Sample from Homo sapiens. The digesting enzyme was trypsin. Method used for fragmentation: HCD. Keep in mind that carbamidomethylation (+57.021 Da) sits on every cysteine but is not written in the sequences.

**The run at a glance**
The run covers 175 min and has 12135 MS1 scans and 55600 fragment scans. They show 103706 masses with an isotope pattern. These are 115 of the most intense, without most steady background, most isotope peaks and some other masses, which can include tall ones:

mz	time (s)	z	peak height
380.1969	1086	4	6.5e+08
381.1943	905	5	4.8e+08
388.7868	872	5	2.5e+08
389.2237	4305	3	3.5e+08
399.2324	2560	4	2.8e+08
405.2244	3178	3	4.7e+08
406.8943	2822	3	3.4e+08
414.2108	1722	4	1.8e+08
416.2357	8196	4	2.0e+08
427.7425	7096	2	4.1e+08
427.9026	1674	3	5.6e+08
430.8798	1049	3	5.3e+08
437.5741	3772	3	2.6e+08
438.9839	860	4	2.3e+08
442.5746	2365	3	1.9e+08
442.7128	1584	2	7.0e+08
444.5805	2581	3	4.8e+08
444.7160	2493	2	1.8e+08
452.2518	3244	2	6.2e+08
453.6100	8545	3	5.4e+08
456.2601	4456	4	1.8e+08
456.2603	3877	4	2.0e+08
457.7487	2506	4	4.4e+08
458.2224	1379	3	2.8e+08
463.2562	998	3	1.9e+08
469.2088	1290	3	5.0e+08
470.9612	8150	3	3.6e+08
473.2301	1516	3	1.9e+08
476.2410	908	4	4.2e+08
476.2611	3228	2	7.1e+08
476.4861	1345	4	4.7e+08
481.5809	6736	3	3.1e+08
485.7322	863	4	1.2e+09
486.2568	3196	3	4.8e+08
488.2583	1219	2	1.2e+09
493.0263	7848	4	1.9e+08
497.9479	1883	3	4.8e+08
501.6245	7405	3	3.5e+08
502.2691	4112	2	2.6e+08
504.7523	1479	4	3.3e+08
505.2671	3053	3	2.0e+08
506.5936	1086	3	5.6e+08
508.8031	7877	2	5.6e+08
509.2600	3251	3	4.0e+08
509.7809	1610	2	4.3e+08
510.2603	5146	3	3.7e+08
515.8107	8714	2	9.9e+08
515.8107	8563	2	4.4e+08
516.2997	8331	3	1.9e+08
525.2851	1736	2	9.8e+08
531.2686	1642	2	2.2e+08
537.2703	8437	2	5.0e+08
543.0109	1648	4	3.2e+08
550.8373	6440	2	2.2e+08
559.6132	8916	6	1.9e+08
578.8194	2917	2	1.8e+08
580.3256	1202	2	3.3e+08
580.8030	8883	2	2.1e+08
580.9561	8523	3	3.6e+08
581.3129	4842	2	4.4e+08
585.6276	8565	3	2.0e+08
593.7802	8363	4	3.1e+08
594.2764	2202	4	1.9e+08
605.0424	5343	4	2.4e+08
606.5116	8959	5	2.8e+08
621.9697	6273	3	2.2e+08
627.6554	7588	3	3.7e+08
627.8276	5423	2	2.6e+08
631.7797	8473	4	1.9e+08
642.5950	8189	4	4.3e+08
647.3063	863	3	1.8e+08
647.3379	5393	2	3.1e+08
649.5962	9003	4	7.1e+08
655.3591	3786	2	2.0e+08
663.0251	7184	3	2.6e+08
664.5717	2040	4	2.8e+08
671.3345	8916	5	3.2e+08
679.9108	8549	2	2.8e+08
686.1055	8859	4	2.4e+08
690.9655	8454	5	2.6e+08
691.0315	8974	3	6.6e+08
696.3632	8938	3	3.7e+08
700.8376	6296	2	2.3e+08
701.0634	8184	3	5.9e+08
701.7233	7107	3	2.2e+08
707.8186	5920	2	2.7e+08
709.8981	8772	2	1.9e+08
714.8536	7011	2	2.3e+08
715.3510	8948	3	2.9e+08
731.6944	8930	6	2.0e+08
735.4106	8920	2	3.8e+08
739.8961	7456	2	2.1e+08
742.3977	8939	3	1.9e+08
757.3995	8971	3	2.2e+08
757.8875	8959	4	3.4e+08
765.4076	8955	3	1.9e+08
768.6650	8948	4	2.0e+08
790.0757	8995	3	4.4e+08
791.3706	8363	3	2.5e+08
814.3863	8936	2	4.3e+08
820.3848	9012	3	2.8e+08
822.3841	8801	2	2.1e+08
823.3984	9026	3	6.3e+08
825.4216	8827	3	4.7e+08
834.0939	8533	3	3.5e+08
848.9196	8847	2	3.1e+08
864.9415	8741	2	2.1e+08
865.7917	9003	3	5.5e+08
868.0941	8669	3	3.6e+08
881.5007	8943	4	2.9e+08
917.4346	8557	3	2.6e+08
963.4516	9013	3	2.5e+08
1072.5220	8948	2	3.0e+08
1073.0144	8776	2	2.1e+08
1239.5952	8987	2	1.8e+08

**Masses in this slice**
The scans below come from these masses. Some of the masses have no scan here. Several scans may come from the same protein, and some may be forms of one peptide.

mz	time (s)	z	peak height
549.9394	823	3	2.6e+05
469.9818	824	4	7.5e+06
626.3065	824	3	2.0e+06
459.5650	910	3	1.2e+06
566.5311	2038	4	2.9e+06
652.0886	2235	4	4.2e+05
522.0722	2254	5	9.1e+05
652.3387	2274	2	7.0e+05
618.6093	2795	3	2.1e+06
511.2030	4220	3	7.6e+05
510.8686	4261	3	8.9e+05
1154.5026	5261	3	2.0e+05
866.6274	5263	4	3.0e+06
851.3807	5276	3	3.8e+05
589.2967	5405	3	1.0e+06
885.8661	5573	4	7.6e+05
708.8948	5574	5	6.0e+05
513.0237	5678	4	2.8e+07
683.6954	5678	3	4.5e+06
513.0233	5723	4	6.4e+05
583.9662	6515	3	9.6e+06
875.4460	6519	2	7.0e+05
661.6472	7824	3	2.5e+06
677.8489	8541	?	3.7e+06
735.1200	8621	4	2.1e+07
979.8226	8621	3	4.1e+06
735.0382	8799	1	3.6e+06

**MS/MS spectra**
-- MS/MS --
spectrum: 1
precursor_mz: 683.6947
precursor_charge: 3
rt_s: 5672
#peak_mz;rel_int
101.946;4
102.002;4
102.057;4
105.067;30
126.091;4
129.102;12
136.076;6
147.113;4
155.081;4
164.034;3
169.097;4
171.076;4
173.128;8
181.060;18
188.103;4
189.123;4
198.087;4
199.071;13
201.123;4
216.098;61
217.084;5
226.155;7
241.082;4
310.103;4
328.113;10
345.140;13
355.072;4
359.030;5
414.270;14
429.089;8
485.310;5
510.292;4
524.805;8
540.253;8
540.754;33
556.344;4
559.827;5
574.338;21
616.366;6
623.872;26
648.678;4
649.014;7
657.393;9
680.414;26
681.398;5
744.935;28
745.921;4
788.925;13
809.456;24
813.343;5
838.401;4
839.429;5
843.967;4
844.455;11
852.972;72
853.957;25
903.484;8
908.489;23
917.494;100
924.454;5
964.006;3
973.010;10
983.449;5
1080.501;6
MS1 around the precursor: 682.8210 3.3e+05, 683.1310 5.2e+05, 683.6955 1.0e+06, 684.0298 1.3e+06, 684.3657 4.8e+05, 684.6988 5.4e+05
Matched peaks:
  147.113 y1 +K
  524.805 y10++
  574.338 y11++ +V
  623.872 y12++ +V
  680.414 y13++ +L
  744.935 y14++ +E
  809.456 y15++ +E
  852.972 y16++ +S
  917.494 y17++ +E
  216.098 b2 +SQ
  345.140 b3 +E
  129.102 y1-H2O
  843.967 y16-H2O++
  844.455 y16-NH3++
  908.489 y17-H2O++
  973.010 y18-NH3++
  198.087 b2-H2O
  199.071 b2-NH3
  328.113 b3-NH3
  188.103 a2
  173.128 internal VT-CO
  201.123 internal VT
  217.084 internal ES
Peptide matches:
1. SQESEELVVTGGGGLRRFK 99%
From: Protein piccolo (PCLO, Q9Y6V0)

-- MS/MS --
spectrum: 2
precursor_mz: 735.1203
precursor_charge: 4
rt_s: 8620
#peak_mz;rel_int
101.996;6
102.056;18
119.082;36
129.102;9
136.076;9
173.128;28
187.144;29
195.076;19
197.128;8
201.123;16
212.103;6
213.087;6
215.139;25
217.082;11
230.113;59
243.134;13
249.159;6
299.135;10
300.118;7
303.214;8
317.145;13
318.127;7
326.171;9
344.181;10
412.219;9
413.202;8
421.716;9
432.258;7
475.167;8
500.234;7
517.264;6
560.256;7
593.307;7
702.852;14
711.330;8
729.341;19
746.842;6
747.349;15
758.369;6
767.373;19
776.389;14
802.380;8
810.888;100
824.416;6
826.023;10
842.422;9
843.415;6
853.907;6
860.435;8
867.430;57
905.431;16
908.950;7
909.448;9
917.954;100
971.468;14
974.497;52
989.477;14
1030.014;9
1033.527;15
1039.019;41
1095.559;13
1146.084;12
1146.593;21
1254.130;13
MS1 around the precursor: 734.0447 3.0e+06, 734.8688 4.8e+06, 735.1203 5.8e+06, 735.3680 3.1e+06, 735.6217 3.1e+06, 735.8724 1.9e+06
Matched peaks:
  303.214 y2 +RK
  432.258 y3 +E
  776.389 y6 +SQE
  905.431 y7 +E
  1033.527 y8 +K
  702.852 y11++ +EEI
  767.373 y12++ +E
  810.888 y13++ +S
  867.430 y14++ +I
  917.954 y15++ +T
  974.497 y16++ +I
  1039.019 y17++ +E
  1095.559 y18++ +L
  1146.084 y19++ +T
  1254.130 y21++ +SE
  230.113 b2 +TQ
  317.145 b3 +S
  517.264 b5 +LS
  747.349 b7 +ET
  860.435 b8 +L
  989.477 b9 +E
  129.102 y1-H2O
  802.380 y13-NH3++
  908.950 y15-H2O++
  909.448 y15-NH3++
  1030.014 y17-H2O++
  212.103 b2-H2O
  213.087 b2-NH3
  299.135 b3-H2O
  300.118 b3-NH3
  412.219 b4-H2O
  413.202 b4-NH3
  500.234 b5-NH3
  729.341 b7-H2O
  842.422 b8-H2O
  843.415 b8-NH3
  971.468 b9-H2O
  173.128 internal SL-CO
  187.144 internal TL-CO
  197.128 internal TL-H2O
  201.123 internal SL
  215.139 internal TL
  217.082 internal SE
  243.134 internal LE
  318.127 internal SET
  326.171 internal ETL-H2O
  344.181 internal ETL
  475.167 internal SEEE
  102.056 immonium E
  1146.593 y19++ isotope
Peptide matches:
1. TQSLSETLEITISEEEIKESQEERK picked at isotope +1 99%
From: Protein piccolo (PCLO, Q9Y6V0)

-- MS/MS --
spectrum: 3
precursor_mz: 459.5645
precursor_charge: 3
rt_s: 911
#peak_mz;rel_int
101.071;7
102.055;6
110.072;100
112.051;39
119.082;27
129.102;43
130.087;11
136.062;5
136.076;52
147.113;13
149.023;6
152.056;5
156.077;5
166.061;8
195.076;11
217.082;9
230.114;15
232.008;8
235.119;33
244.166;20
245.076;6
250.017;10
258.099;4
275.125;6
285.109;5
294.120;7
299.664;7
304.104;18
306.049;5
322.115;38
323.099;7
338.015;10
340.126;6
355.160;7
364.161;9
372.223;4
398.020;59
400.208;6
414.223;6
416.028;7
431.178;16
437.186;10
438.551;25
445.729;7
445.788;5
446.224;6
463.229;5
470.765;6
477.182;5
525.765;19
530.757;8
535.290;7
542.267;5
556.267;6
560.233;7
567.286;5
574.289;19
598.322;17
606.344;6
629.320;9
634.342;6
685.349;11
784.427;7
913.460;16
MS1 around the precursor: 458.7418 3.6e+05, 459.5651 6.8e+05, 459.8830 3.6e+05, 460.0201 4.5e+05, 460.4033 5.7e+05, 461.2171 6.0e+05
Matched peaks:
  147.113 y1 +K
  244.166 y2 +P
  372.223 y3 +Q
  598.322 y5 +PE
  299.664 y5++
  685.349 y6 +S
  784.427 y7 +V
  913.460 y8 +E
  525.765 y9++ +H
  574.289 y10++ +P
  230.114 b2 +TQ
  129.102 y1-H2O
  130.087 y1-NH3
  629.320 y11-H2O++
  355.160 internal PEQ
  364.161 internal PHE
  463.229 internal PHEV
  101.071 immonium Q
  102.055 immonium E
  110.072 immonium H
Peptide matches:
1. TQPHEVSPEQPK 99%
From: Protein piccolo (PCLO, Q9Y6V0)

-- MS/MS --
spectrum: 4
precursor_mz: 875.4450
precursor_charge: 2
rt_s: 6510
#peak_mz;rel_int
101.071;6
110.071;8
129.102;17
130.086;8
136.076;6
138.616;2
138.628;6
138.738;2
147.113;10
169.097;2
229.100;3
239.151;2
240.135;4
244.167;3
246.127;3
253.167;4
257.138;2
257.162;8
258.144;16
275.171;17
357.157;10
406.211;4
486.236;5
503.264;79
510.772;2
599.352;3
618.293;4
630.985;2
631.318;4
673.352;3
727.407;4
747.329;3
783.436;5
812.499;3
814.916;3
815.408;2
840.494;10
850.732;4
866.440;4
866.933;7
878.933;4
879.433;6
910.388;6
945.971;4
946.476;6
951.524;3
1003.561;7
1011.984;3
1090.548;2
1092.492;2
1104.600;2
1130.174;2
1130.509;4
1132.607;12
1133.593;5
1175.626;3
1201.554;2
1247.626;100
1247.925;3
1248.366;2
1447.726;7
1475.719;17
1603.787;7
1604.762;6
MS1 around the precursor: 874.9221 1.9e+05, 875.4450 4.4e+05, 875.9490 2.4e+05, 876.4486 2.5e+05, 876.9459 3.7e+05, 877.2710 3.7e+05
Matched peaks:
  147.113 y1 +K
  275.171 y2 +Q
  406.211 y3 +M
  503.264 y4 +P
  618.293 y5 +D
  747.329 y6 +E
  910.388 y7 +Y
  599.352 b5
  727.407 b6 +Q
  840.494 b7 +I
  1003.561 b8 +Y
  1132.607 b9 +E
  1247.626 b10 +D
  1475.719 b12 +PM
  1603.787 b13 +Q
  129.102 y1-H2O
  130.086 y1-NH3
  257.162 y2-H2O
  258.144 y2-NH3
  486.236 y4-NH3
  253.167 b2-NH3
  812.499 a7
  1104.600 a9
  1447.726 a12
  866.440 precursor-H2O++
  866.933 precursor-NH3++
  229.100 internal PM
  357.157 internal PMQ
  101.071 immonium Q
  136.076 immonium Y
Peptide matches:
1. IRLSEQIYEDPMQK 99%
From: Protein piccolo (PCLO, Q9Y6V0)

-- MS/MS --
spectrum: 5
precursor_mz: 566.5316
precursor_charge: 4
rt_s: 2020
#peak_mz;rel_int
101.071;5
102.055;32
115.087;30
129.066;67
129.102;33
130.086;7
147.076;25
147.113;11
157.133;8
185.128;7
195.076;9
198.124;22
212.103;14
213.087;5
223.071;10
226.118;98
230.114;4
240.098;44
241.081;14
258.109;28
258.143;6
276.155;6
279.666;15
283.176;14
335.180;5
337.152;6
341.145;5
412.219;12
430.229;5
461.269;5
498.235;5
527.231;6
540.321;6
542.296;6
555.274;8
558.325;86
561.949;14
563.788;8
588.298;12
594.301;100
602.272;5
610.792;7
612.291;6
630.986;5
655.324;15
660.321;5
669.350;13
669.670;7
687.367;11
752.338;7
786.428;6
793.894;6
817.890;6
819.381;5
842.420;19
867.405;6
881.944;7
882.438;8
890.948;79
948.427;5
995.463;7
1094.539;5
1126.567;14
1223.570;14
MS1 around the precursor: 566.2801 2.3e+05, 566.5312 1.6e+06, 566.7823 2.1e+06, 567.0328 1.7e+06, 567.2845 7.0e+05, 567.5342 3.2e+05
Matched peaks:
  147.113 y1 +K
  276.155 y2 +E
  461.269 y4 +GK
  558.325 y5 +P
  279.666 y5++
  687.367 y6 +E
  786.428 y7 +V
  1126.567 y10 +PDQ
  563.788 y10++
  793.894 y14++
  842.420 y15++ +P
  561.949 y15+++
  890.948 y16++ +P
  594.301 y16+++
  258.109 b2 +EQ
  129.102 y1-H2O
  130.086 y1-NH3
  258.143 y2-H2O
  335.180 y6-H2O++
  555.274 y10-NH3++
  881.944 y16-H2O++
  882.438 y16-NH3++
  240.098 b2-H2O
  241.081 b2-NH3
  337.152 b3-H2O
  102.055 a1
  230.114 a2
  198.124 internal QP-CO
  213.087 internal PD
  226.118 internal QP
  283.176 internal PGK
  341.145 internal PDQ
  412.219 internal AKPD
  527.231 internal PPCTA
  655.324 internal PPCTAK
  101.071 immonium Q
Peptide matches:
1. EQPQPPCTAKPDQVEPGKEK 99%
From: Protein piccolo (PCLO, Q9Y6V0)

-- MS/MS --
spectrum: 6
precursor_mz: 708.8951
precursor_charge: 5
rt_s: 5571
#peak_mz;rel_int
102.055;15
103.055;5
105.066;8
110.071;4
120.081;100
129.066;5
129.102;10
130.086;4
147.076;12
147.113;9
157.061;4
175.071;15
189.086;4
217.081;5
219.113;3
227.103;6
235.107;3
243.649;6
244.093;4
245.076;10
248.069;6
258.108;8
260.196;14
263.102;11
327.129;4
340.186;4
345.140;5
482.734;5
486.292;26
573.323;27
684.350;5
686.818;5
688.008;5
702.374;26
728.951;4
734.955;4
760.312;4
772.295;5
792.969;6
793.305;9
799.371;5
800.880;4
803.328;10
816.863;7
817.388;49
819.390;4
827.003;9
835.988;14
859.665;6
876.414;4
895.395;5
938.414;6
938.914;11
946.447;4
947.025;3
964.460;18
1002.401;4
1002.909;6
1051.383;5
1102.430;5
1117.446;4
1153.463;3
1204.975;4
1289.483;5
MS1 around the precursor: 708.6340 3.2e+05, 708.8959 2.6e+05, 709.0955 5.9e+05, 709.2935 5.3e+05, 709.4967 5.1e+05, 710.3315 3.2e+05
Matched peaks:
  147.113 y1 +K
  260.196 y2 +L
  486.292 y4 +PE
  243.649 y4++
  573.323 y5 +S
  817.388 y7 +DE
  964.460 y8 +F
  482.734 y8++
  175.071 b2 +SS
  792.969 b20+++
  835.988 b21+++ +E
  859.665 b22+++ +A
  947.025 b24+++ +FD
  129.102 y1-H2O
  130.086 y1-NH3
  684.350 y6-H2O
  946.447 y8-H2O
  157.061 b2-H2O
  258.108 b3-H2O
  345.140 b4-H2O
  147.076 a2
  129.066 internal AG
  189.086 internal ST
  217.081 internal ES
  219.113 internal AF
  227.103 internal PE
  235.107 internal FD-CO
  244.093 internal DAG
  245.076 internal DE
  263.102 internal FD
  340.186 internal PEL
  102.055 immonium E
  110.071 immonium H
  120.081 immonium F
  793.305 b20+++ isotope
Peptide matches:
1. SSTSIDEDAGRRHS[Phospho]WHDEDDEAFDESPELK 30%
2. SSTS[Phospho]IDEDAGRRHSWHDEDDEAFDESPELK 25%
3. SST[Phospho]SIDEDAGRRHSWHDEDDEAFDESPELK 15%
4. SS[Phospho]TSIDEDAGRRHSWHDEDDEAFDESPELK 5%
5. none of these 25%
From: Protein piccolo (PCLO, Q9Y6V0), if the peptide is right

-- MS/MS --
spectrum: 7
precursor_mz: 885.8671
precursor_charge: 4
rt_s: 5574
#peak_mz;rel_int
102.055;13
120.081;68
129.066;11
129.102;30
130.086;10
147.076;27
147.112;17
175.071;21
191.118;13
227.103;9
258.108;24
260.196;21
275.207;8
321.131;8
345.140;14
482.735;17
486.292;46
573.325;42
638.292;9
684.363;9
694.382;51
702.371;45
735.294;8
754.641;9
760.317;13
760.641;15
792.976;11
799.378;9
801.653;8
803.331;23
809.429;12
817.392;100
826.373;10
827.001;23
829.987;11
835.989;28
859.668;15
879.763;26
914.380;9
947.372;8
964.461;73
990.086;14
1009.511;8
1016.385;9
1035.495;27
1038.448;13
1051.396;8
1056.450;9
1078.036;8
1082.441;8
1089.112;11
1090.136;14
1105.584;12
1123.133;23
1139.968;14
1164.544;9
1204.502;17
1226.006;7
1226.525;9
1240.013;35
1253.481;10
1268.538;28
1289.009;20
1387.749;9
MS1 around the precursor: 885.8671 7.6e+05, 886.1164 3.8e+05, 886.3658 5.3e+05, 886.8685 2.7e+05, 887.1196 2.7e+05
Matched peaks:
  147.112 y1 +K
  260.196 y2 +L
  486.292 y4 +PE
  573.325 y5 +S
  702.371 y6 +E
  817.392 y7 +D
  964.461 y8 +F
  482.735 y8++
  1035.495 y9 +A
  1164.544 y10 +E
  1089.112 y27+++
  175.071 b2 +SS
  638.292 b12++
  754.641 b19+++
  792.976 b20+++ +D
  1253.481 b21++ +E
  835.989 b21+++
  1289.009 b22++ +A
  859.668 b22+++
  129.102 y1-H2O
  130.086 y1-NH3
  684.363 y6-H2O
  799.378 y7-H2O
  258.108 b3-H2O
  345.140 b4-H2O
  1139.968 b20-H3PO4++
  1204.502 b21-H3PO4++
  1240.013 b22-H3PO4++
  147.076 a2
  129.066 internal AG
  227.103 internal PE
  102.055 immonium E
  120.081 immonium F
Peptide matches:
1. SSTSIDEDAGRRHS[Phospho]WHDEDDEAFDESPELK 35%
2. SSTS[Phospho]IDEDAGRRHSWHDEDDEAFDESPELK 20%
3. SST[Phospho]SIDEDAGRRHSWHDEDDEAFDESPELK 20%
4. none of these 25%
From: Protein piccolo (PCLO, Q9Y6V0), if the peptide is right

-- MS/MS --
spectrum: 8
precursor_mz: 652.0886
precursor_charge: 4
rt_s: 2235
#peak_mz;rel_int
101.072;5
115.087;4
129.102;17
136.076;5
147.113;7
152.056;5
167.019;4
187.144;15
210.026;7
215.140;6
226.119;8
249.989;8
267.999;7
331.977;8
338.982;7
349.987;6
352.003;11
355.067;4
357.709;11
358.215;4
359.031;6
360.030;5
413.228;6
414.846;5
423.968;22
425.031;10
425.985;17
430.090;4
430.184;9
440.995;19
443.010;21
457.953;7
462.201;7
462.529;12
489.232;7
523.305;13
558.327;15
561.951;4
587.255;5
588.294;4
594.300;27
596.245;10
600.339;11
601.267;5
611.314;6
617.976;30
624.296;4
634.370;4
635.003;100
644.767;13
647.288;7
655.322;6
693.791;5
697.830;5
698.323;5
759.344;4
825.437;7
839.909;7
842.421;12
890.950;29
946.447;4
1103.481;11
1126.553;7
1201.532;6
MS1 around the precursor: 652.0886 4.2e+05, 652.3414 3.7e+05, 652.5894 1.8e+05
Relative to scan 5, this peptide measures about 342.23 Da heavier. Shared peaks include that scan's y1, y5, y15++, y15+++, y16++ and y16+++. Shifted by that mass: scan 5's b2 to 600.339 (b5 here).
Matched peaks:
  147.113 y1 +K
  558.327 y5
  842.421 y15++
  561.951 y15+++
  890.950 y16++ +P
  594.300 y16+++
  215.140 b2 +TI
  600.339 b5 +KEQ
  825.437 b7 +PQ
  413.228 b7++
  129.102 y1-H2O
  187.144 a2
  655.322 internal PPCTAK
  101.072 immonium Q
Peptide matches:
1. TIKEQPQPPCTAKPDQVEPGKEK 90%
From: Protein piccolo (PCLO, Q9Y6V0)

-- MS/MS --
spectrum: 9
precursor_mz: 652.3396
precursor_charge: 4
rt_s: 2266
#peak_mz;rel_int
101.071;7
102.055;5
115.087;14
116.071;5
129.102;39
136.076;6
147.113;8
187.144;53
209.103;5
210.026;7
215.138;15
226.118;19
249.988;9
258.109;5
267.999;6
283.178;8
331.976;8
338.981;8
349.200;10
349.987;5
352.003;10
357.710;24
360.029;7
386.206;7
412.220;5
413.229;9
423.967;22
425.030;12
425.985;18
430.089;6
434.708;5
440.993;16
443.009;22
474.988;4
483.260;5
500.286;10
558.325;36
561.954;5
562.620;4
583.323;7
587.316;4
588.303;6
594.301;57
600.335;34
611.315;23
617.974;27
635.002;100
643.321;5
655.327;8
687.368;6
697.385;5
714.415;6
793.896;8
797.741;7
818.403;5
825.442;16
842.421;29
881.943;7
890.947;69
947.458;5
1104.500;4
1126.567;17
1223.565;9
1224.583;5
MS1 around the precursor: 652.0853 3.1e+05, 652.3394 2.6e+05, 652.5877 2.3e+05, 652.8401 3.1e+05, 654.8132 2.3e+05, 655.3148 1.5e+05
Matched peaks:
  147.113 y1 +K
  558.325 y5
  687.368 y6 +E
  1126.567 y10
  793.896 y14++
  842.421 y15++ +P
  561.954 y15+++
  890.947 y16++ +P
  594.301 y16+++
  797.741 y21+++
  215.138 b2 +TI
  600.335 b5 +KEQ
  697.385 b6 +P
  349.200 b6++
  825.442 b7 +Q
  413.229 b7++
  129.102 y1-H2O
  881.943 y16-H2O++
  187.144 a2
  226.118 internal QP
  258.109 internal EQ
  283.178 internal PGK
  386.206 internal KEQ
  412.220 internal AKPD
  655.327 internal PPCTAK
  101.071 immonium Q
  102.055 immonium E
Peptide matches:
1. TIKEQPQPPCTAKPDQVEPGKEK picked at isotope +1 90%
From: Protein piccolo (PCLO, Q9Y6V0)

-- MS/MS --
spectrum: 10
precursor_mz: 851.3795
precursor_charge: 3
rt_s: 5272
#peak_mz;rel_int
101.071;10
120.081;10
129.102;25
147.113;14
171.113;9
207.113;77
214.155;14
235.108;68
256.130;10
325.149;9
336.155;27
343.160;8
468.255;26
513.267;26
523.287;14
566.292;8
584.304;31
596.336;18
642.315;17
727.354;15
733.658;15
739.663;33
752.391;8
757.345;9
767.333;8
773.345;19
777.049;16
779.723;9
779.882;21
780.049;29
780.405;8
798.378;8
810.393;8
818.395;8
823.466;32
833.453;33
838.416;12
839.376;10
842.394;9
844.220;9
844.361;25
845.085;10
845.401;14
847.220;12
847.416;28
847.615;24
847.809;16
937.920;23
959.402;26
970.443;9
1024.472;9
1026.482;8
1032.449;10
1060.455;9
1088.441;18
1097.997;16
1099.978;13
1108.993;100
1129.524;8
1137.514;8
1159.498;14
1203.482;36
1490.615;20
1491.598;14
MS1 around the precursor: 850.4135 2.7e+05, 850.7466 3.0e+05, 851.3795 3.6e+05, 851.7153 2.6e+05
Matched peaks:
  147.113 y1 +K
  468.255 y4 +PSH
  642.315 y6 +SS
  757.345 y7 +D
  959.402 y9 +DS
  1088.441 y10 +E
  1203.482 y11 +D
  1490.615 y14 +SSL
  937.920 y18++
  1060.455 y21++ +GTS
  1108.993 y22++ +P
  739.663 y22+++
  1159.498 y23++ +T
  773.345 y23+++
  235.108 b2 +SF
  336.155 b3 +T
  129.102 y1-H2O
  1099.978 y22-H2O++
  207.113 a2
  256.130 internal TPG
  343.160 internal PGTS
  120.081 immonium F
Peptide matches:
1. SFTPGTSPTSVSSLDEDSDSSPSHK 99%
From: Protein piccolo (PCLO, Q9Y6V0)

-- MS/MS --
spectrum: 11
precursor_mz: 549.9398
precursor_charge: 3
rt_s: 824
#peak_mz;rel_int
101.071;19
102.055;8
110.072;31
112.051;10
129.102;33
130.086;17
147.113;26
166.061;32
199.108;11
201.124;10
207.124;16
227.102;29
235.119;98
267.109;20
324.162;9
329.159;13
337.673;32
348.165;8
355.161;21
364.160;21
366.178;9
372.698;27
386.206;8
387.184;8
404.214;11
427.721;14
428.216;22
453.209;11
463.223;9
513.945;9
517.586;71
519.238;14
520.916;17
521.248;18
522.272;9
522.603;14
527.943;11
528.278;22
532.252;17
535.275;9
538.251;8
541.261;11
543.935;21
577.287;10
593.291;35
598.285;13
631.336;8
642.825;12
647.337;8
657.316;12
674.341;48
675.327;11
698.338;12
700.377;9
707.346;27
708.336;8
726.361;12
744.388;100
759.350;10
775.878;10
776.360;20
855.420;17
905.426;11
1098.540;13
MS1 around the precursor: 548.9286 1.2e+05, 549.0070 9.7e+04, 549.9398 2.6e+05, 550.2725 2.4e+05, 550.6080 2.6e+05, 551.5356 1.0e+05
Matched peaks:
  147.113 y1 +K
  404.214 y3 +QE
  519.238 y4 +D
  647.337 y5 +K
  744.388 y6 +P
  372.698 y6++
  1098.540 y9 +PEQ
  593.291 y10++ +S
  642.825 y11++ +V
  707.346 y12++ +E
  775.878 y13++ +H
  517.586 y13+++
  235.119 b2 +PH
  364.160 b3 +E
  324.162 b6++ +VSP
  776.360 b7 +E
  129.102 y1-H2O
  130.086 y1-NH3
  386.206 y3-H2O
  387.184 y3-NH3
  855.420 y7-NH3
  427.721 y7-H2O++
  428.216 y7-NH3++
  541.261 y9-NH3++
  698.338 y12-H2O++
  532.252 b5-H2O
  207.124 a2
  543.935 precursor-H2O+++
  199.108 internal PE-CO
  227.102 internal PE
  267.109 internal HE
  348.165 internal HEV-H2O
  355.161 internal PEQ
  366.178 internal HEV
  453.209 internal HEVS
  598.285 internal PKDQE
  101.071 immonium Q
  102.055 immonium E
  110.072 immonium H
Peptide matches:
1. PHEVSPEQPKDQEK 90%
From: Protein piccolo (PCLO, Q9Y6V0)

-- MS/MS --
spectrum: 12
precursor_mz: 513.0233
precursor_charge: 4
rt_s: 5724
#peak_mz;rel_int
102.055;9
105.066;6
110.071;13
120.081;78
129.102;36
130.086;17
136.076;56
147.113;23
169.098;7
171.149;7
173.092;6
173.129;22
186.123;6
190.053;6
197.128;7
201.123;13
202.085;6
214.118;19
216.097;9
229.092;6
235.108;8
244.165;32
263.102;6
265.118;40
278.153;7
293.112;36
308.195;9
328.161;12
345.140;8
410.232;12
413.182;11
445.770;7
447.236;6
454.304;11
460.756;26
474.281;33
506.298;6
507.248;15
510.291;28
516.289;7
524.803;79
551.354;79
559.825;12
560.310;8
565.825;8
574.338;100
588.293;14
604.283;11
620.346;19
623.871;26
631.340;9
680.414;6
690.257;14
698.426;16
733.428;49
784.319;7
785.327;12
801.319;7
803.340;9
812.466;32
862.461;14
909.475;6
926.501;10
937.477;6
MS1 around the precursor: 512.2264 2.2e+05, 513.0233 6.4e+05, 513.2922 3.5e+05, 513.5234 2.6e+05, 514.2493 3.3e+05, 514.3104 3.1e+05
The same neutral mass as scan 1, at another charge. Shared peaks include that scan's b2, b3, y1, y10++, y11++, y12++ and y13++.
Matched peaks:
  147.113 y1 +K
  445.770 y8++
  474.281 y9++ +G
  524.803 y10++ +T
  574.338 y11++ +V
  623.871 y12++ +V
  680.414 y13++ +L
  216.097 b2 +SQ
  345.140 b3 +E
  690.257 b6 +SEE
  803.340 b7 +L
  129.102 y1-H2O
  130.086 y1-NH3
  516.289 y10-NH3++
  565.825 y11-NH3++
  785.327 b7-H2O
  229.092 internal GGGG
  102.055 immonium E
  120.081 immonium F
Peptide matches:
1. SQESEELVVTGGGGLRRFK 99%
From: Protein piccolo (PCLO, Q9Y6V0)

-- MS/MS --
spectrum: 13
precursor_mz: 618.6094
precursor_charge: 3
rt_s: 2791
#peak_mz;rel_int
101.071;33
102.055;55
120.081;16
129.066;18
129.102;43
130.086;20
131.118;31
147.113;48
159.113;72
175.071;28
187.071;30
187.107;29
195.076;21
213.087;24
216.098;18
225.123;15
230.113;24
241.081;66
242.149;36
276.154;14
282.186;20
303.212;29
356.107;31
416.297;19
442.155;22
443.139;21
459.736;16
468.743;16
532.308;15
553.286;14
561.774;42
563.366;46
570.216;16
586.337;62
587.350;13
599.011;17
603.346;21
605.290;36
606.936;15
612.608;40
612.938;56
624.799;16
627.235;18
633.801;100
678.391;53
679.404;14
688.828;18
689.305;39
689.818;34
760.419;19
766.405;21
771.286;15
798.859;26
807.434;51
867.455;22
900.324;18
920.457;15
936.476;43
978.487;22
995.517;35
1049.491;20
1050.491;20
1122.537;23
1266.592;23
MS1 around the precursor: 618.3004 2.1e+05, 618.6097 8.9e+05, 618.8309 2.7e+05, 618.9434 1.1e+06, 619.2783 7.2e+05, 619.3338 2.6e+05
Matched peaks:
  147.113 y1 +K
  303.212 y2 +R
  416.297 y3 +I
  563.366 y4 +F
  282.186 y4++
  678.391 y5 +D
  807.434 y6 +E
  936.476 y7 +E
  468.743 y7++
  1122.537 y9 +GE
  561.774 y9++
  605.290 y10++ +S
  1266.592 y11 +G
  633.801 y11++
  798.859 y14++ +DSQ
  129.102 y1-H2O
  130.086 y1-NH3
  459.736 y7-H2O++
  624.799 y11-H2O++
  688.828 y12-H2O++
  241.081 b2-NH3
  356.107 b3-NH3
  442.155 b4-H2O
  443.139 b4-NH3
  570.216 b5-H2O
  627.235 b6-H2O
  771.286 b8-H2O
  900.324 b9-H2O
  101.071 a1
  230.113 a2
  612.608 precursor-H2O+++
  612.938 precursor-NH3+++
  187.071 internal GE
  216.098 internal SQ
  102.055 immonium E
  120.081 immonium F
Peptide matches:
1. QEDSQGSGEEEDFIRK 99%
From: Protein piccolo (PCLO, Q9Y6V0)

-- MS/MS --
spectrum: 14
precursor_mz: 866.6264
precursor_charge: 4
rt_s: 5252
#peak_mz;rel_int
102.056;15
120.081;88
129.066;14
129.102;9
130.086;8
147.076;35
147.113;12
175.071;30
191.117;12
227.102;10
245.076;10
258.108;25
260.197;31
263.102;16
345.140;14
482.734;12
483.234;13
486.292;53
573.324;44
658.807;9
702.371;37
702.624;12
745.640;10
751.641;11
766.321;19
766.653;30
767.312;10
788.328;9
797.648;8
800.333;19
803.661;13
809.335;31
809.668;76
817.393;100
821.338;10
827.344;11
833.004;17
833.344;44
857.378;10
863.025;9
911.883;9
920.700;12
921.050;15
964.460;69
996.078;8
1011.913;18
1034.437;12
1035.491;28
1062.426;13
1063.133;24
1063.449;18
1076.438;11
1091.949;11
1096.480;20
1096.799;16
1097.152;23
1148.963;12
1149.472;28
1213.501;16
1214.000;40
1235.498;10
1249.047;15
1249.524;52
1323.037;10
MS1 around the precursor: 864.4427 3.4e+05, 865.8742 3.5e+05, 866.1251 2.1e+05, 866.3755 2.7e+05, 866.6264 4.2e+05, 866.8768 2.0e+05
Matched peaks:
  147.113 y1 +K
  260.197 y2 +L
  486.292 y4 +PE
  573.324 y5 +S
  702.371 y6 +E
  817.393 y7 +D
  964.460 y8 +F
  482.734 y8++
  1035.491 y9 +A
  175.071 b2 +SS
  766.321 b20+++
  1213.501 b21++ +E
  809.335 b21+++
  833.004 b22+++ +A
  129.102 y1-H2O
  130.086 y1-NH3
  258.108 b3-H2O
  345.140 b4-H2O
  147.076 a2
  129.066 internal AG
  227.102 internal PE
  245.076 internal DE
  263.102 internal FD
  102.056 immonium E
  120.081 immonium F
  483.234 y8++ isotope
  766.653 b20+++ isotope
  809.668 b21+++ isotope
  833.344 b22+++ isotope
  1214.000 b21++ isotope
Peptide matches:
1. SSTSIDEDAGRRHSWHDEDDEAFDESPELK picked at isotope +3 90%
From: Protein piccolo (PCLO, Q9Y6V0)

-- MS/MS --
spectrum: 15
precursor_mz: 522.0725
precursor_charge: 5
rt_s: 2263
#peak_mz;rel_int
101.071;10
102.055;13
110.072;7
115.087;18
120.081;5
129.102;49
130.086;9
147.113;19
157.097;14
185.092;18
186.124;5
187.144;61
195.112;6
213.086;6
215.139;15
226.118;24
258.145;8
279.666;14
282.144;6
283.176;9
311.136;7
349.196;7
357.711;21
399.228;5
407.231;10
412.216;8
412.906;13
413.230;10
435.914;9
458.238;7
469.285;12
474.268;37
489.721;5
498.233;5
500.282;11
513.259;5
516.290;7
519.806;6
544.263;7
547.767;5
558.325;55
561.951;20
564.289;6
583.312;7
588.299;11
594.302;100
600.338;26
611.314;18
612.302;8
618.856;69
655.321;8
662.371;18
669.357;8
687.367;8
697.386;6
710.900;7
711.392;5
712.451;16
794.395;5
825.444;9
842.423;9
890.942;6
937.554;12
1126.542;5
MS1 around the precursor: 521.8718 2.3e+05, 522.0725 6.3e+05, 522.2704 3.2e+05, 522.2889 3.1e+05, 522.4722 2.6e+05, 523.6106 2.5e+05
Matched peaks:
  147.113 y1 +K
  558.325 y5
  279.666 y5++
  687.367 y6 +E
  842.423 y15++
  561.951 y15+++
  890.942 y16++ +P
  594.302 y16+++
  215.139 b2 +TI
  600.338 b5 +KEQ
  697.386 b6 +P
  349.196 b6++
  825.444 b7 +Q
  413.230 b7++
  129.102 y1-H2O
  130.086 y1-NH3
  258.145 y2-H2O
  669.357 y6-H2O
  583.312 b5-NH3
  187.144 a2
  185.092 internal PD-CO
  186.124 internal GK
  195.112 internal PP
  213.086 internal PD
  226.118 internal QP
  283.176 internal PGK
  412.216 internal AKPD
  655.321 internal PPCTAK
  101.071 immonium Q
  102.055 immonium E
Peptide matches:
1. TIKEQPQPPCTAKPDQVEPGKEK picked at isotope +1 90%
From: Protein piccolo (PCLO, Q9Y6V0)

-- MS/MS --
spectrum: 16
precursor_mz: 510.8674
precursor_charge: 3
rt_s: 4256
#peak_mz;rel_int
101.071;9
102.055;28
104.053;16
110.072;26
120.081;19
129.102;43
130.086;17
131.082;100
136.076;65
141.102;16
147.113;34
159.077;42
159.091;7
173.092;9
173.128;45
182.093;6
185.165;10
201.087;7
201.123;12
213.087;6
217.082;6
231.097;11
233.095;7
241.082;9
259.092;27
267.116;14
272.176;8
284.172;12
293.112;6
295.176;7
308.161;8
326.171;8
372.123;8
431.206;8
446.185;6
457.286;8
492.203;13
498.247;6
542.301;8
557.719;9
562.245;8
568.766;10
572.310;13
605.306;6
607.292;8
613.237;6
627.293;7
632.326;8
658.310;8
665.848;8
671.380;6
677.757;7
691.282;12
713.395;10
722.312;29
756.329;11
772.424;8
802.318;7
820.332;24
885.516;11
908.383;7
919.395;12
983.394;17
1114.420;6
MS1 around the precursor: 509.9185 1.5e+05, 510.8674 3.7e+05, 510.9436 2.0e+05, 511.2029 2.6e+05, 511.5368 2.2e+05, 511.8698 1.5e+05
Matched peaks:
  147.113 y1 +K
  284.172 y2 +H
  431.206 y3 +M[Oxidation]
  562.245 y4 +M
  691.282 y5 +E
  820.332 y6 +E
  983.394 y7 +Y
  492.203 y7++
  1114.420 y8 +M
  557.719 y8++
  159.077 b2 +SA
  129.102 y1-H2O
  130.086 y1-NH3
  498.247 y4-CH4SO
  627.293 y5-CH4SO
  756.329 y6-CH4SO
  802.318 y6-H2O
  919.395 y7-CH4SO
  613.237 y9-H2O++
  677.757 y10-H2O++
  131.082 a2
  173.092 internal AE-CO
  201.087 internal AE
  231.097 internal EE-CO
  241.082 internal EE-H2O
  259.092 internal EE
  293.112 internal YE
  102.055 immonium E
  104.053 immonium M
  110.072 immonium H
  136.076 immonium Y
Peptide matches:
1. SAEEMYEEMM[Oxidation]HK 95%
2. SAEEMYEEM[Oxidation]MHK 5%
From: Protein piccolo (PCLO, Q9Y6V0)

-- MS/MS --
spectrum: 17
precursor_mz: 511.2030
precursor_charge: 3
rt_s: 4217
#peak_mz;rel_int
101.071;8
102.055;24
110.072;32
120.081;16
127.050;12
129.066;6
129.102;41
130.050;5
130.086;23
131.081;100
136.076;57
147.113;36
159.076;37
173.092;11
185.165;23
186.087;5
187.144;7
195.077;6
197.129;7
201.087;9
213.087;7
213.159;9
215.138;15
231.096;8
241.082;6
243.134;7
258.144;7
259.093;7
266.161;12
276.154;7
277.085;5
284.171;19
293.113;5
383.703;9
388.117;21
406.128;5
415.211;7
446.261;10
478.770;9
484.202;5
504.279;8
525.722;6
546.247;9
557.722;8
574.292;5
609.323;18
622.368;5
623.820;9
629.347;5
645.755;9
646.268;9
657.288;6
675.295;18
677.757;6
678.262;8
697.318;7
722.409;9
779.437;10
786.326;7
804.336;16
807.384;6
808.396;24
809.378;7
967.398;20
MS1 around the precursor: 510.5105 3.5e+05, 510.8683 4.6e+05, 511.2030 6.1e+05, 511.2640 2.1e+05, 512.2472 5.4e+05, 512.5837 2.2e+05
Matched peaks:
  147.113 y1 +K
  284.171 y2 +H
  415.211 y3 +M
  546.247 y4 +M
  675.295 y5 +E
  804.336 y6 +E
  967.398 y7 +Y
  484.202 y7++
  557.722 y8++ +M[Oxidation]
  159.076 b2 +SA
  129.102 y1-H2O
  130.086 y1-NH3
  266.161 y2-H2O
  657.288 y5-H2O
  786.326 y6-H2O
  525.722 y8-CH4SO++
  677.757 y10-H2O++
  131.081 a2
  173.092 internal AE-CO
  201.087 internal AE
  231.096 internal EE-CO
  241.082 internal EE-H2O
  259.093 internal EE
  277.085 internal EM[Oxidation]
  293.113 internal YE
  388.117 internal EEM[Oxidation]-H2O
  406.128 internal EEM[Oxidation]
  102.055 immonium E
  110.072 immonium H
  136.076 immonium Y
  678.262 y10-H2O++ isotope
Peptide matches:
1. SAEEM[Oxidation]YEEMMHK picked at isotope +1 99%
From: Protein piccolo (PCLO, Q9Y6V0)

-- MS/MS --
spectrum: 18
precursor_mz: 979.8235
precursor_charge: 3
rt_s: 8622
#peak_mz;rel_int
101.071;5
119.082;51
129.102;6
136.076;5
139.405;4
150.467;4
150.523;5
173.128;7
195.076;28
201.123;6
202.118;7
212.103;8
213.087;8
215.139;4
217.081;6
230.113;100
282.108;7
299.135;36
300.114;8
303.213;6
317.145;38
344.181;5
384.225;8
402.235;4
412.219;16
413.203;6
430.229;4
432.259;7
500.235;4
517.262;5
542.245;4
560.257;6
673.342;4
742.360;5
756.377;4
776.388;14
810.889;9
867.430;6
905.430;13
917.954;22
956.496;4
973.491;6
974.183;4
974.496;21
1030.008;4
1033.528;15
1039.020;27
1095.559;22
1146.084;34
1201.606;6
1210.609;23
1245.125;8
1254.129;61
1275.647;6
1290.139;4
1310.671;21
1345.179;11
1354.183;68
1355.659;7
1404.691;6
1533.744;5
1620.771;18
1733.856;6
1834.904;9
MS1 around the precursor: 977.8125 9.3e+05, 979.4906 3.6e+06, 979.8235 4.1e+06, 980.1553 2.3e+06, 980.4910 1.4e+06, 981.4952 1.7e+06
Matched peaks:
  303.213 y2 +RK
  432.259 y3 +E
  776.388 y6 +SQE
  905.430 y7 +E
  1033.528 y8 +K
  1275.647 y10 +EI
  1404.691 y11 +E
  1533.744 y12 +E
  1620.771 y13 +S
  810.889 y13++
  1733.856 y14 +I
  867.430 y14++
  1834.904 y15 +T
  917.954 y15++
  974.496 y16++ +I
  1039.020 y17++ +E
  1095.559 y18++ +L
  1146.084 y19++ +T
  1210.609 y20++ +E
  1254.129 y21++ +S
  1310.671 y22++ +L
  1354.183 y23++ +S
  230.113 b2 +TQ
  317.145 b3 +S
  430.229 b4 +L
  517.262 b5 +S
  129.102 y1-H2O
  1030.008 y17-H2O++
  1201.606 y20-H2O++
  1245.125 y21-H2O++
  1345.179 y23-H2O++
  212.103 b2-H2O
  213.087 b2-NH3
  299.135 b3-H2O
  412.219 b4-H2O
  413.203 b4-NH3
  500.235 b5-NH3
  202.118 a2
  402.235 a4
  973.491 precursor-H2O+++
  173.128 internal SL-CO
  201.123 internal SL
  215.139 internal TL
  217.081 internal SE
  344.181 internal ETL
  101.071 immonium Q
Peptide matches:
1. TQSLSETLEITISEEEIKESQEERK picked at isotope +1 99%
From: Protein piccolo (PCLO, Q9Y6V0)

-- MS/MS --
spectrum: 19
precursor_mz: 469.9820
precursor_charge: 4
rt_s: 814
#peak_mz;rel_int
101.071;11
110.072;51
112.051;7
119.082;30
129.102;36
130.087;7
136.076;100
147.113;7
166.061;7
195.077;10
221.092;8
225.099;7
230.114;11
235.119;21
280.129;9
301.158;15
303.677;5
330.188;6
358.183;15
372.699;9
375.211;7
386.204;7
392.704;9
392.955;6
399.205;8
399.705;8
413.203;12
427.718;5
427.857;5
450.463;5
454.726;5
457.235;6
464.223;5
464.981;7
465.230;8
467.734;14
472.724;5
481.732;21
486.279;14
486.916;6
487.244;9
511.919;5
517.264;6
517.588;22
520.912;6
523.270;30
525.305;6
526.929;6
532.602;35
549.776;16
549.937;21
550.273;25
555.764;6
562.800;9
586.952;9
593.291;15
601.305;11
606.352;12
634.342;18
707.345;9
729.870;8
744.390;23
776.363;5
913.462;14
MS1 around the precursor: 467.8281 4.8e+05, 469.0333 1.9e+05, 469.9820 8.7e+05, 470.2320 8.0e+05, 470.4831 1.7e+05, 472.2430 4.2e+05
Against scan 11, the neutral mass is about 229.10 Da heavier. The two peak together, so the shorter may have broken off the longer in the ion source. Recurring here: that scan's y1, y6, y6++, y10++, y12++ and y13+++. Moved by the same mass: scan 11's b2 to 464.223 (b4 here).
Matched peaks:
  147.113 y1 +K
  744.390 y6
  372.699 y6++
  549.776 y9++ +PEQ
  593.291 y10++ +S
  707.345 y12++ +EV
  517.588 y13+++ +H
  549.937 y14+++ +P
  230.114 b2 +TQ
  464.223 b4 +PH
  129.102 y1-H2O
  130.087 y1-NH3
  386.204 y3-H2O
  427.718 y7-H2O++
  413.203 internal EVSP
  101.071 immonium Q
  110.072 immonium H
  550.273 y14+++ isotope
Peptide matches:
1. TQPHEVSPEQPKDQEK 90%
From: Protein piccolo (PCLO, Q9Y6V0)

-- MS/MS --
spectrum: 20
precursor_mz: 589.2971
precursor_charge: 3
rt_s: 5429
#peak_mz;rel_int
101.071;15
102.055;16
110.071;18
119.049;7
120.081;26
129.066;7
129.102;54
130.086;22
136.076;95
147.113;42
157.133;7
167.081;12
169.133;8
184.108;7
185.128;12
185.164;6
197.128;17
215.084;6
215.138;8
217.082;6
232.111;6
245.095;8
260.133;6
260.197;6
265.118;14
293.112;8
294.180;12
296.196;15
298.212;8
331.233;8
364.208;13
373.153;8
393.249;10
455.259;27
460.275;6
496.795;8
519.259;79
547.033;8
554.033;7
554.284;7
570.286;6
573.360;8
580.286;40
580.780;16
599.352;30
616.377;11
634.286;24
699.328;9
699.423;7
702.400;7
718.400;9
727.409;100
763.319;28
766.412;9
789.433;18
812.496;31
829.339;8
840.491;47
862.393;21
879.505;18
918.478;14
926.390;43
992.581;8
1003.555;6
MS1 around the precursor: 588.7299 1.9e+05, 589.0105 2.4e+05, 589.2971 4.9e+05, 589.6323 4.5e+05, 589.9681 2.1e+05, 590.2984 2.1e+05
Against scan 4, this peptide measures about 15.99 Da heavier. The peaks in common include scan 4's b5, b6, b7, b8 and y1. Moved by the same mass: scan 4's y4 to 519.259, y5 to 634.286, y7 to 926.390.
Matched peaks:
  147.113 y1 +K
  519.259 y4 +PM[Oxidation]Q
  260.133 y4++
  634.286 y5 +D
  926.390 y7 +YE
  599.352 b5
  727.409 b6 +Q
  364.208 b6++
  840.491 b7 +I
  1003.555 b8 +Y
  129.102 y1-H2O
  130.086 y1-NH3
  455.259 y4-CH4SO
  570.286 y5-CH4SO
  699.328 y6-CH4SO
  862.393 y7-CH4SO
  812.496 a7
  217.082 internal SE
  245.095 internal PM[Oxidation]
  265.118 internal YE-CO
  293.112 internal YE
  373.153 internal PM[Oxidation]Q
  101.071 immonium Q
  102.055 immonium E
  136.076 immonium Y
Peptide matches:
1. IRLSEQIYEDPM[Oxidation]QK 99%
From: Protein piccolo (PCLO, Q9Y6V0)

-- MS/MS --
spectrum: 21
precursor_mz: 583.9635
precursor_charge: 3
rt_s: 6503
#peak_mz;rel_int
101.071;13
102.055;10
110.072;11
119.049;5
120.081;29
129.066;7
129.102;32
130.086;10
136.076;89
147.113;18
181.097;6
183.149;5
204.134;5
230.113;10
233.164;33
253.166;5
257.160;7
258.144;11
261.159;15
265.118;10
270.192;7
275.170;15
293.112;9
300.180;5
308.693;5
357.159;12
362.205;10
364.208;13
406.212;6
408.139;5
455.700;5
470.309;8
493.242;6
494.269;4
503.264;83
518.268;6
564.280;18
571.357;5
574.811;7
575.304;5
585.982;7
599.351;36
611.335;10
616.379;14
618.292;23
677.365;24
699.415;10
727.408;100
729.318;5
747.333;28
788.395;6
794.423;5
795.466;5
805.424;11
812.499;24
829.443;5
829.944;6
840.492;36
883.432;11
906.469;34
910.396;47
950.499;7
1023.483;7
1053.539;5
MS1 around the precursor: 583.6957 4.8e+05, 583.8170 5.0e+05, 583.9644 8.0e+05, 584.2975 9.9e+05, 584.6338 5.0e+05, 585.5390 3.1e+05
Same neutral mass as scan 4, at another charge and at about the same time. Shared peaks include that scan's b7, y1, y2, y3, y4, y5, y6 and y7.
Matched peaks:
  147.113 y1 +K
  275.170 y2 +Q
  406.212 y3 +M
  503.264 y4 +P
  618.292 y5 +D
  747.333 y6 +E
  910.396 y7 +Y
  455.700 y7++
  1023.483 y8 +I
  270.192 b2 +IR
  470.309 b4 +LS
  599.351 b5 +E
  300.180 b5++
  727.408 b6 +Q
  364.208 b6++
  840.492 b7 +I
  129.102 y1-H2O
  130.086 y1-NH3
  257.160 y2-H2O
  258.144 y2-NH3
  729.318 y6-H2O
  253.166 b2-NH3
  571.357 a5
  699.415 a6
  812.499 a7
  265.118 internal YE-CO
  293.112 internal YE
  357.159 internal PMQ
  408.139 internal YED
  101.071 immonium Q
  102.055 immonium E
  136.076 immonium Y
Peptide matches:
1. IRLSEQIYEDPMQK 99%
From: Protein piccolo (PCLO, Q9Y6V0)

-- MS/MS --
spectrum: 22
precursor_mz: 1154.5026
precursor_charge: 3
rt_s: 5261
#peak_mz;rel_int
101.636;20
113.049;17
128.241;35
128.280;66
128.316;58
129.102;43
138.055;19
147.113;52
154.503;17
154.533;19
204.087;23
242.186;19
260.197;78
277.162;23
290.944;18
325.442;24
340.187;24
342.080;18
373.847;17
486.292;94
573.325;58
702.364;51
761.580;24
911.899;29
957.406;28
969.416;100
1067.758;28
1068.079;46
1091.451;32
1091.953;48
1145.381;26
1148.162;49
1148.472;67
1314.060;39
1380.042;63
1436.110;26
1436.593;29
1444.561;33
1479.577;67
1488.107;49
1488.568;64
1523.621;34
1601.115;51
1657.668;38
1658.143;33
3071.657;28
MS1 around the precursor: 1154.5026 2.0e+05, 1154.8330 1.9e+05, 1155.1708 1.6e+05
Matched peaks:
  147.113 y1 +K
  260.197 y2 +L
  486.292 y4 +PE
  573.325 y5 +S
  702.364 y6 +E
  1523.621 y13
  911.899 b16++
  969.416 b17++ +D
  1091.451 b19++ +ED
  1380.042 b24++
  1444.561 b25++ +E
  1488.107 b26++ +S
  1601.115 b28++ +PE
  1657.668 b29++ +L
  129.102 y1-H2O
  242.186 y2-H2O
  1314.060 b23-NH3++
  1479.577 b26-NH3++
  1148.162 precursor-H2O+++
  1148.472 precursor-NH3+++
  1091.953 b19++ isotope
Peptide matches:
1. SSTSIDEDAGRRHSWHDEDDEAFDESPELK picked at isotope +1 90%
From: Protein piccolo (PCLO, Q9Y6V0)

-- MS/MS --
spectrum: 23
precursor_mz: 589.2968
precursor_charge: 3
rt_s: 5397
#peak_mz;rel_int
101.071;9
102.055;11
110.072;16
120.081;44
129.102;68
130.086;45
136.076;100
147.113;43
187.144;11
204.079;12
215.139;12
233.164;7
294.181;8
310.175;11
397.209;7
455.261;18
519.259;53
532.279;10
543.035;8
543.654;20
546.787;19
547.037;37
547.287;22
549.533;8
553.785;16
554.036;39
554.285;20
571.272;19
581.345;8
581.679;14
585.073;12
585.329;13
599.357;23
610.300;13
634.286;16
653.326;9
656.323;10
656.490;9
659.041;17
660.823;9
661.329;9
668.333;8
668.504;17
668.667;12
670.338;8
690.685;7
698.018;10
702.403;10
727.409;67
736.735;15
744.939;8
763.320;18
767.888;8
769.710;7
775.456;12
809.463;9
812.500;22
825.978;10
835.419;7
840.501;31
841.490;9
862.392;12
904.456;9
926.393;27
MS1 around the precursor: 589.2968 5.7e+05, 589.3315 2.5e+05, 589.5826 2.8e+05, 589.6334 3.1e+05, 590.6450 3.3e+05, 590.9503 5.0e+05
The same precursor as scan 20. Shared peaks include scan 20's b5, b6, b7, y1, y4, y5 and y7.
Matched peaks:
  147.113 y1 +K
  519.259 y4 +PM[Oxidation]Q
  634.286 y5 +D
  926.393 y7 +YE
  599.357 b5
  727.409 b6 +Q
  840.501 b7 +I
  129.102 y1-H2O
  130.086 y1-NH3
  455.261 y4-CH4SO
  862.392 y7-CH4SO
  581.345 b5-H2O
  812.500 a7
  101.071 immonium Q
  102.055 immonium E
  136.076 immonium Y
Peptide matches:
1. IRLSEQIYEDPM[Oxidation]QK 99%
From: Protein piccolo (PCLO, Q9Y6V0)

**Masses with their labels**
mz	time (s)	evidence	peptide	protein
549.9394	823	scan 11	PHEVSPEQPKDQEK	PCLO
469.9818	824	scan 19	TQPHEVSPEQPKDQEK	PCLO
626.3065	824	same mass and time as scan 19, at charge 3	TQPHEVSPEQPKDQEK	PCLO
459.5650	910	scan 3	TQPHEVSPEQPK	PCLO
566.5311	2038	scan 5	EQPQPPCTAKPDQVEPGKEK	PCLO
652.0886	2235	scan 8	TIKEQPQPPCTAKPDQVEPGKEK	PCLO
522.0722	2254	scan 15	TIKEQPQPPCTAKPDQVEPGKEK picked at isotope +1	PCLO
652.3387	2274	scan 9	TIKEQPQPPCTAKPDQVEPGKEK picked at isotope +1	PCLO
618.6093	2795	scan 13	QEDSQGSGEEEDFIRK	PCLO
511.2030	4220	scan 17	SAEEM[Oxidation]YEEMMHK picked at isotope +1	PCLO
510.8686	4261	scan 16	SAEEMYEEMM[Oxidation]HK (site uncertain)	PCLO
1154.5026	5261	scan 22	SSTSIDEDAGRRHSWHDEDDEAFDESPELK picked at isotope +1	PCLO
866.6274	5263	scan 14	SSTSIDEDAGRRHSWHDEDDEAFDESPELK picked at isotope +3	PCLO
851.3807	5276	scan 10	SFTPGTSPTSVSSLDEDSDSSPSHK	PCLO
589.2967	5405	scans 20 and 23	IRLSEQIYEDPM[Oxidation]QK	PCLO
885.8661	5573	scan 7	SSTSIDEDAGRRHS[Phospho]WHDEDDEAFDESPELK (only a guess)	PCLO, if the peptide is right
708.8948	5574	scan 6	SSTSIDEDAGRRHS[Phospho]WHDEDDEAFDESPELK (only a guess)	PCLO, if the peptide is right
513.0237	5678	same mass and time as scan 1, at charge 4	SQESEELVVTGGGGLRRFK	PCLO
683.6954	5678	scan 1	SQESEELVVTGGGGLRRFK	PCLO
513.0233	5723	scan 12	SQESEELVVTGGGGLRRFK	PCLO
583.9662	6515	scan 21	IRLSEQIYEDPMQK	PCLO
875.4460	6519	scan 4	IRLSEQIYEDPMQK	PCLO
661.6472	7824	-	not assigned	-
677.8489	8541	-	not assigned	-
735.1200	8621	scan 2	TQSLSETLEITISEEEIKESQEERK picked at isotope +1	PCLO
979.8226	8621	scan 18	TQSLSETLEITISEEEIKESQEERK picked at isotope +1	PCLO
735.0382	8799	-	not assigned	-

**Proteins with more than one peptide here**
- Scans 1, 2, 3, 4, 5, 8, 9, 10, 11, 12, 13, 14, 15, 16, 17, 18, 19, 20, 21, 22 and 23: 12 peptides of Protein piccolo (PCLO, Q9Y6V0). These scans cover residues 1316-1338, 1436-1476, 1543-1558, 1615-1644, 1650-1668, 1724-1748, 1913-1924 and 1993-2006 of its 5142 residues. Scans 6 and 7 may belong here too.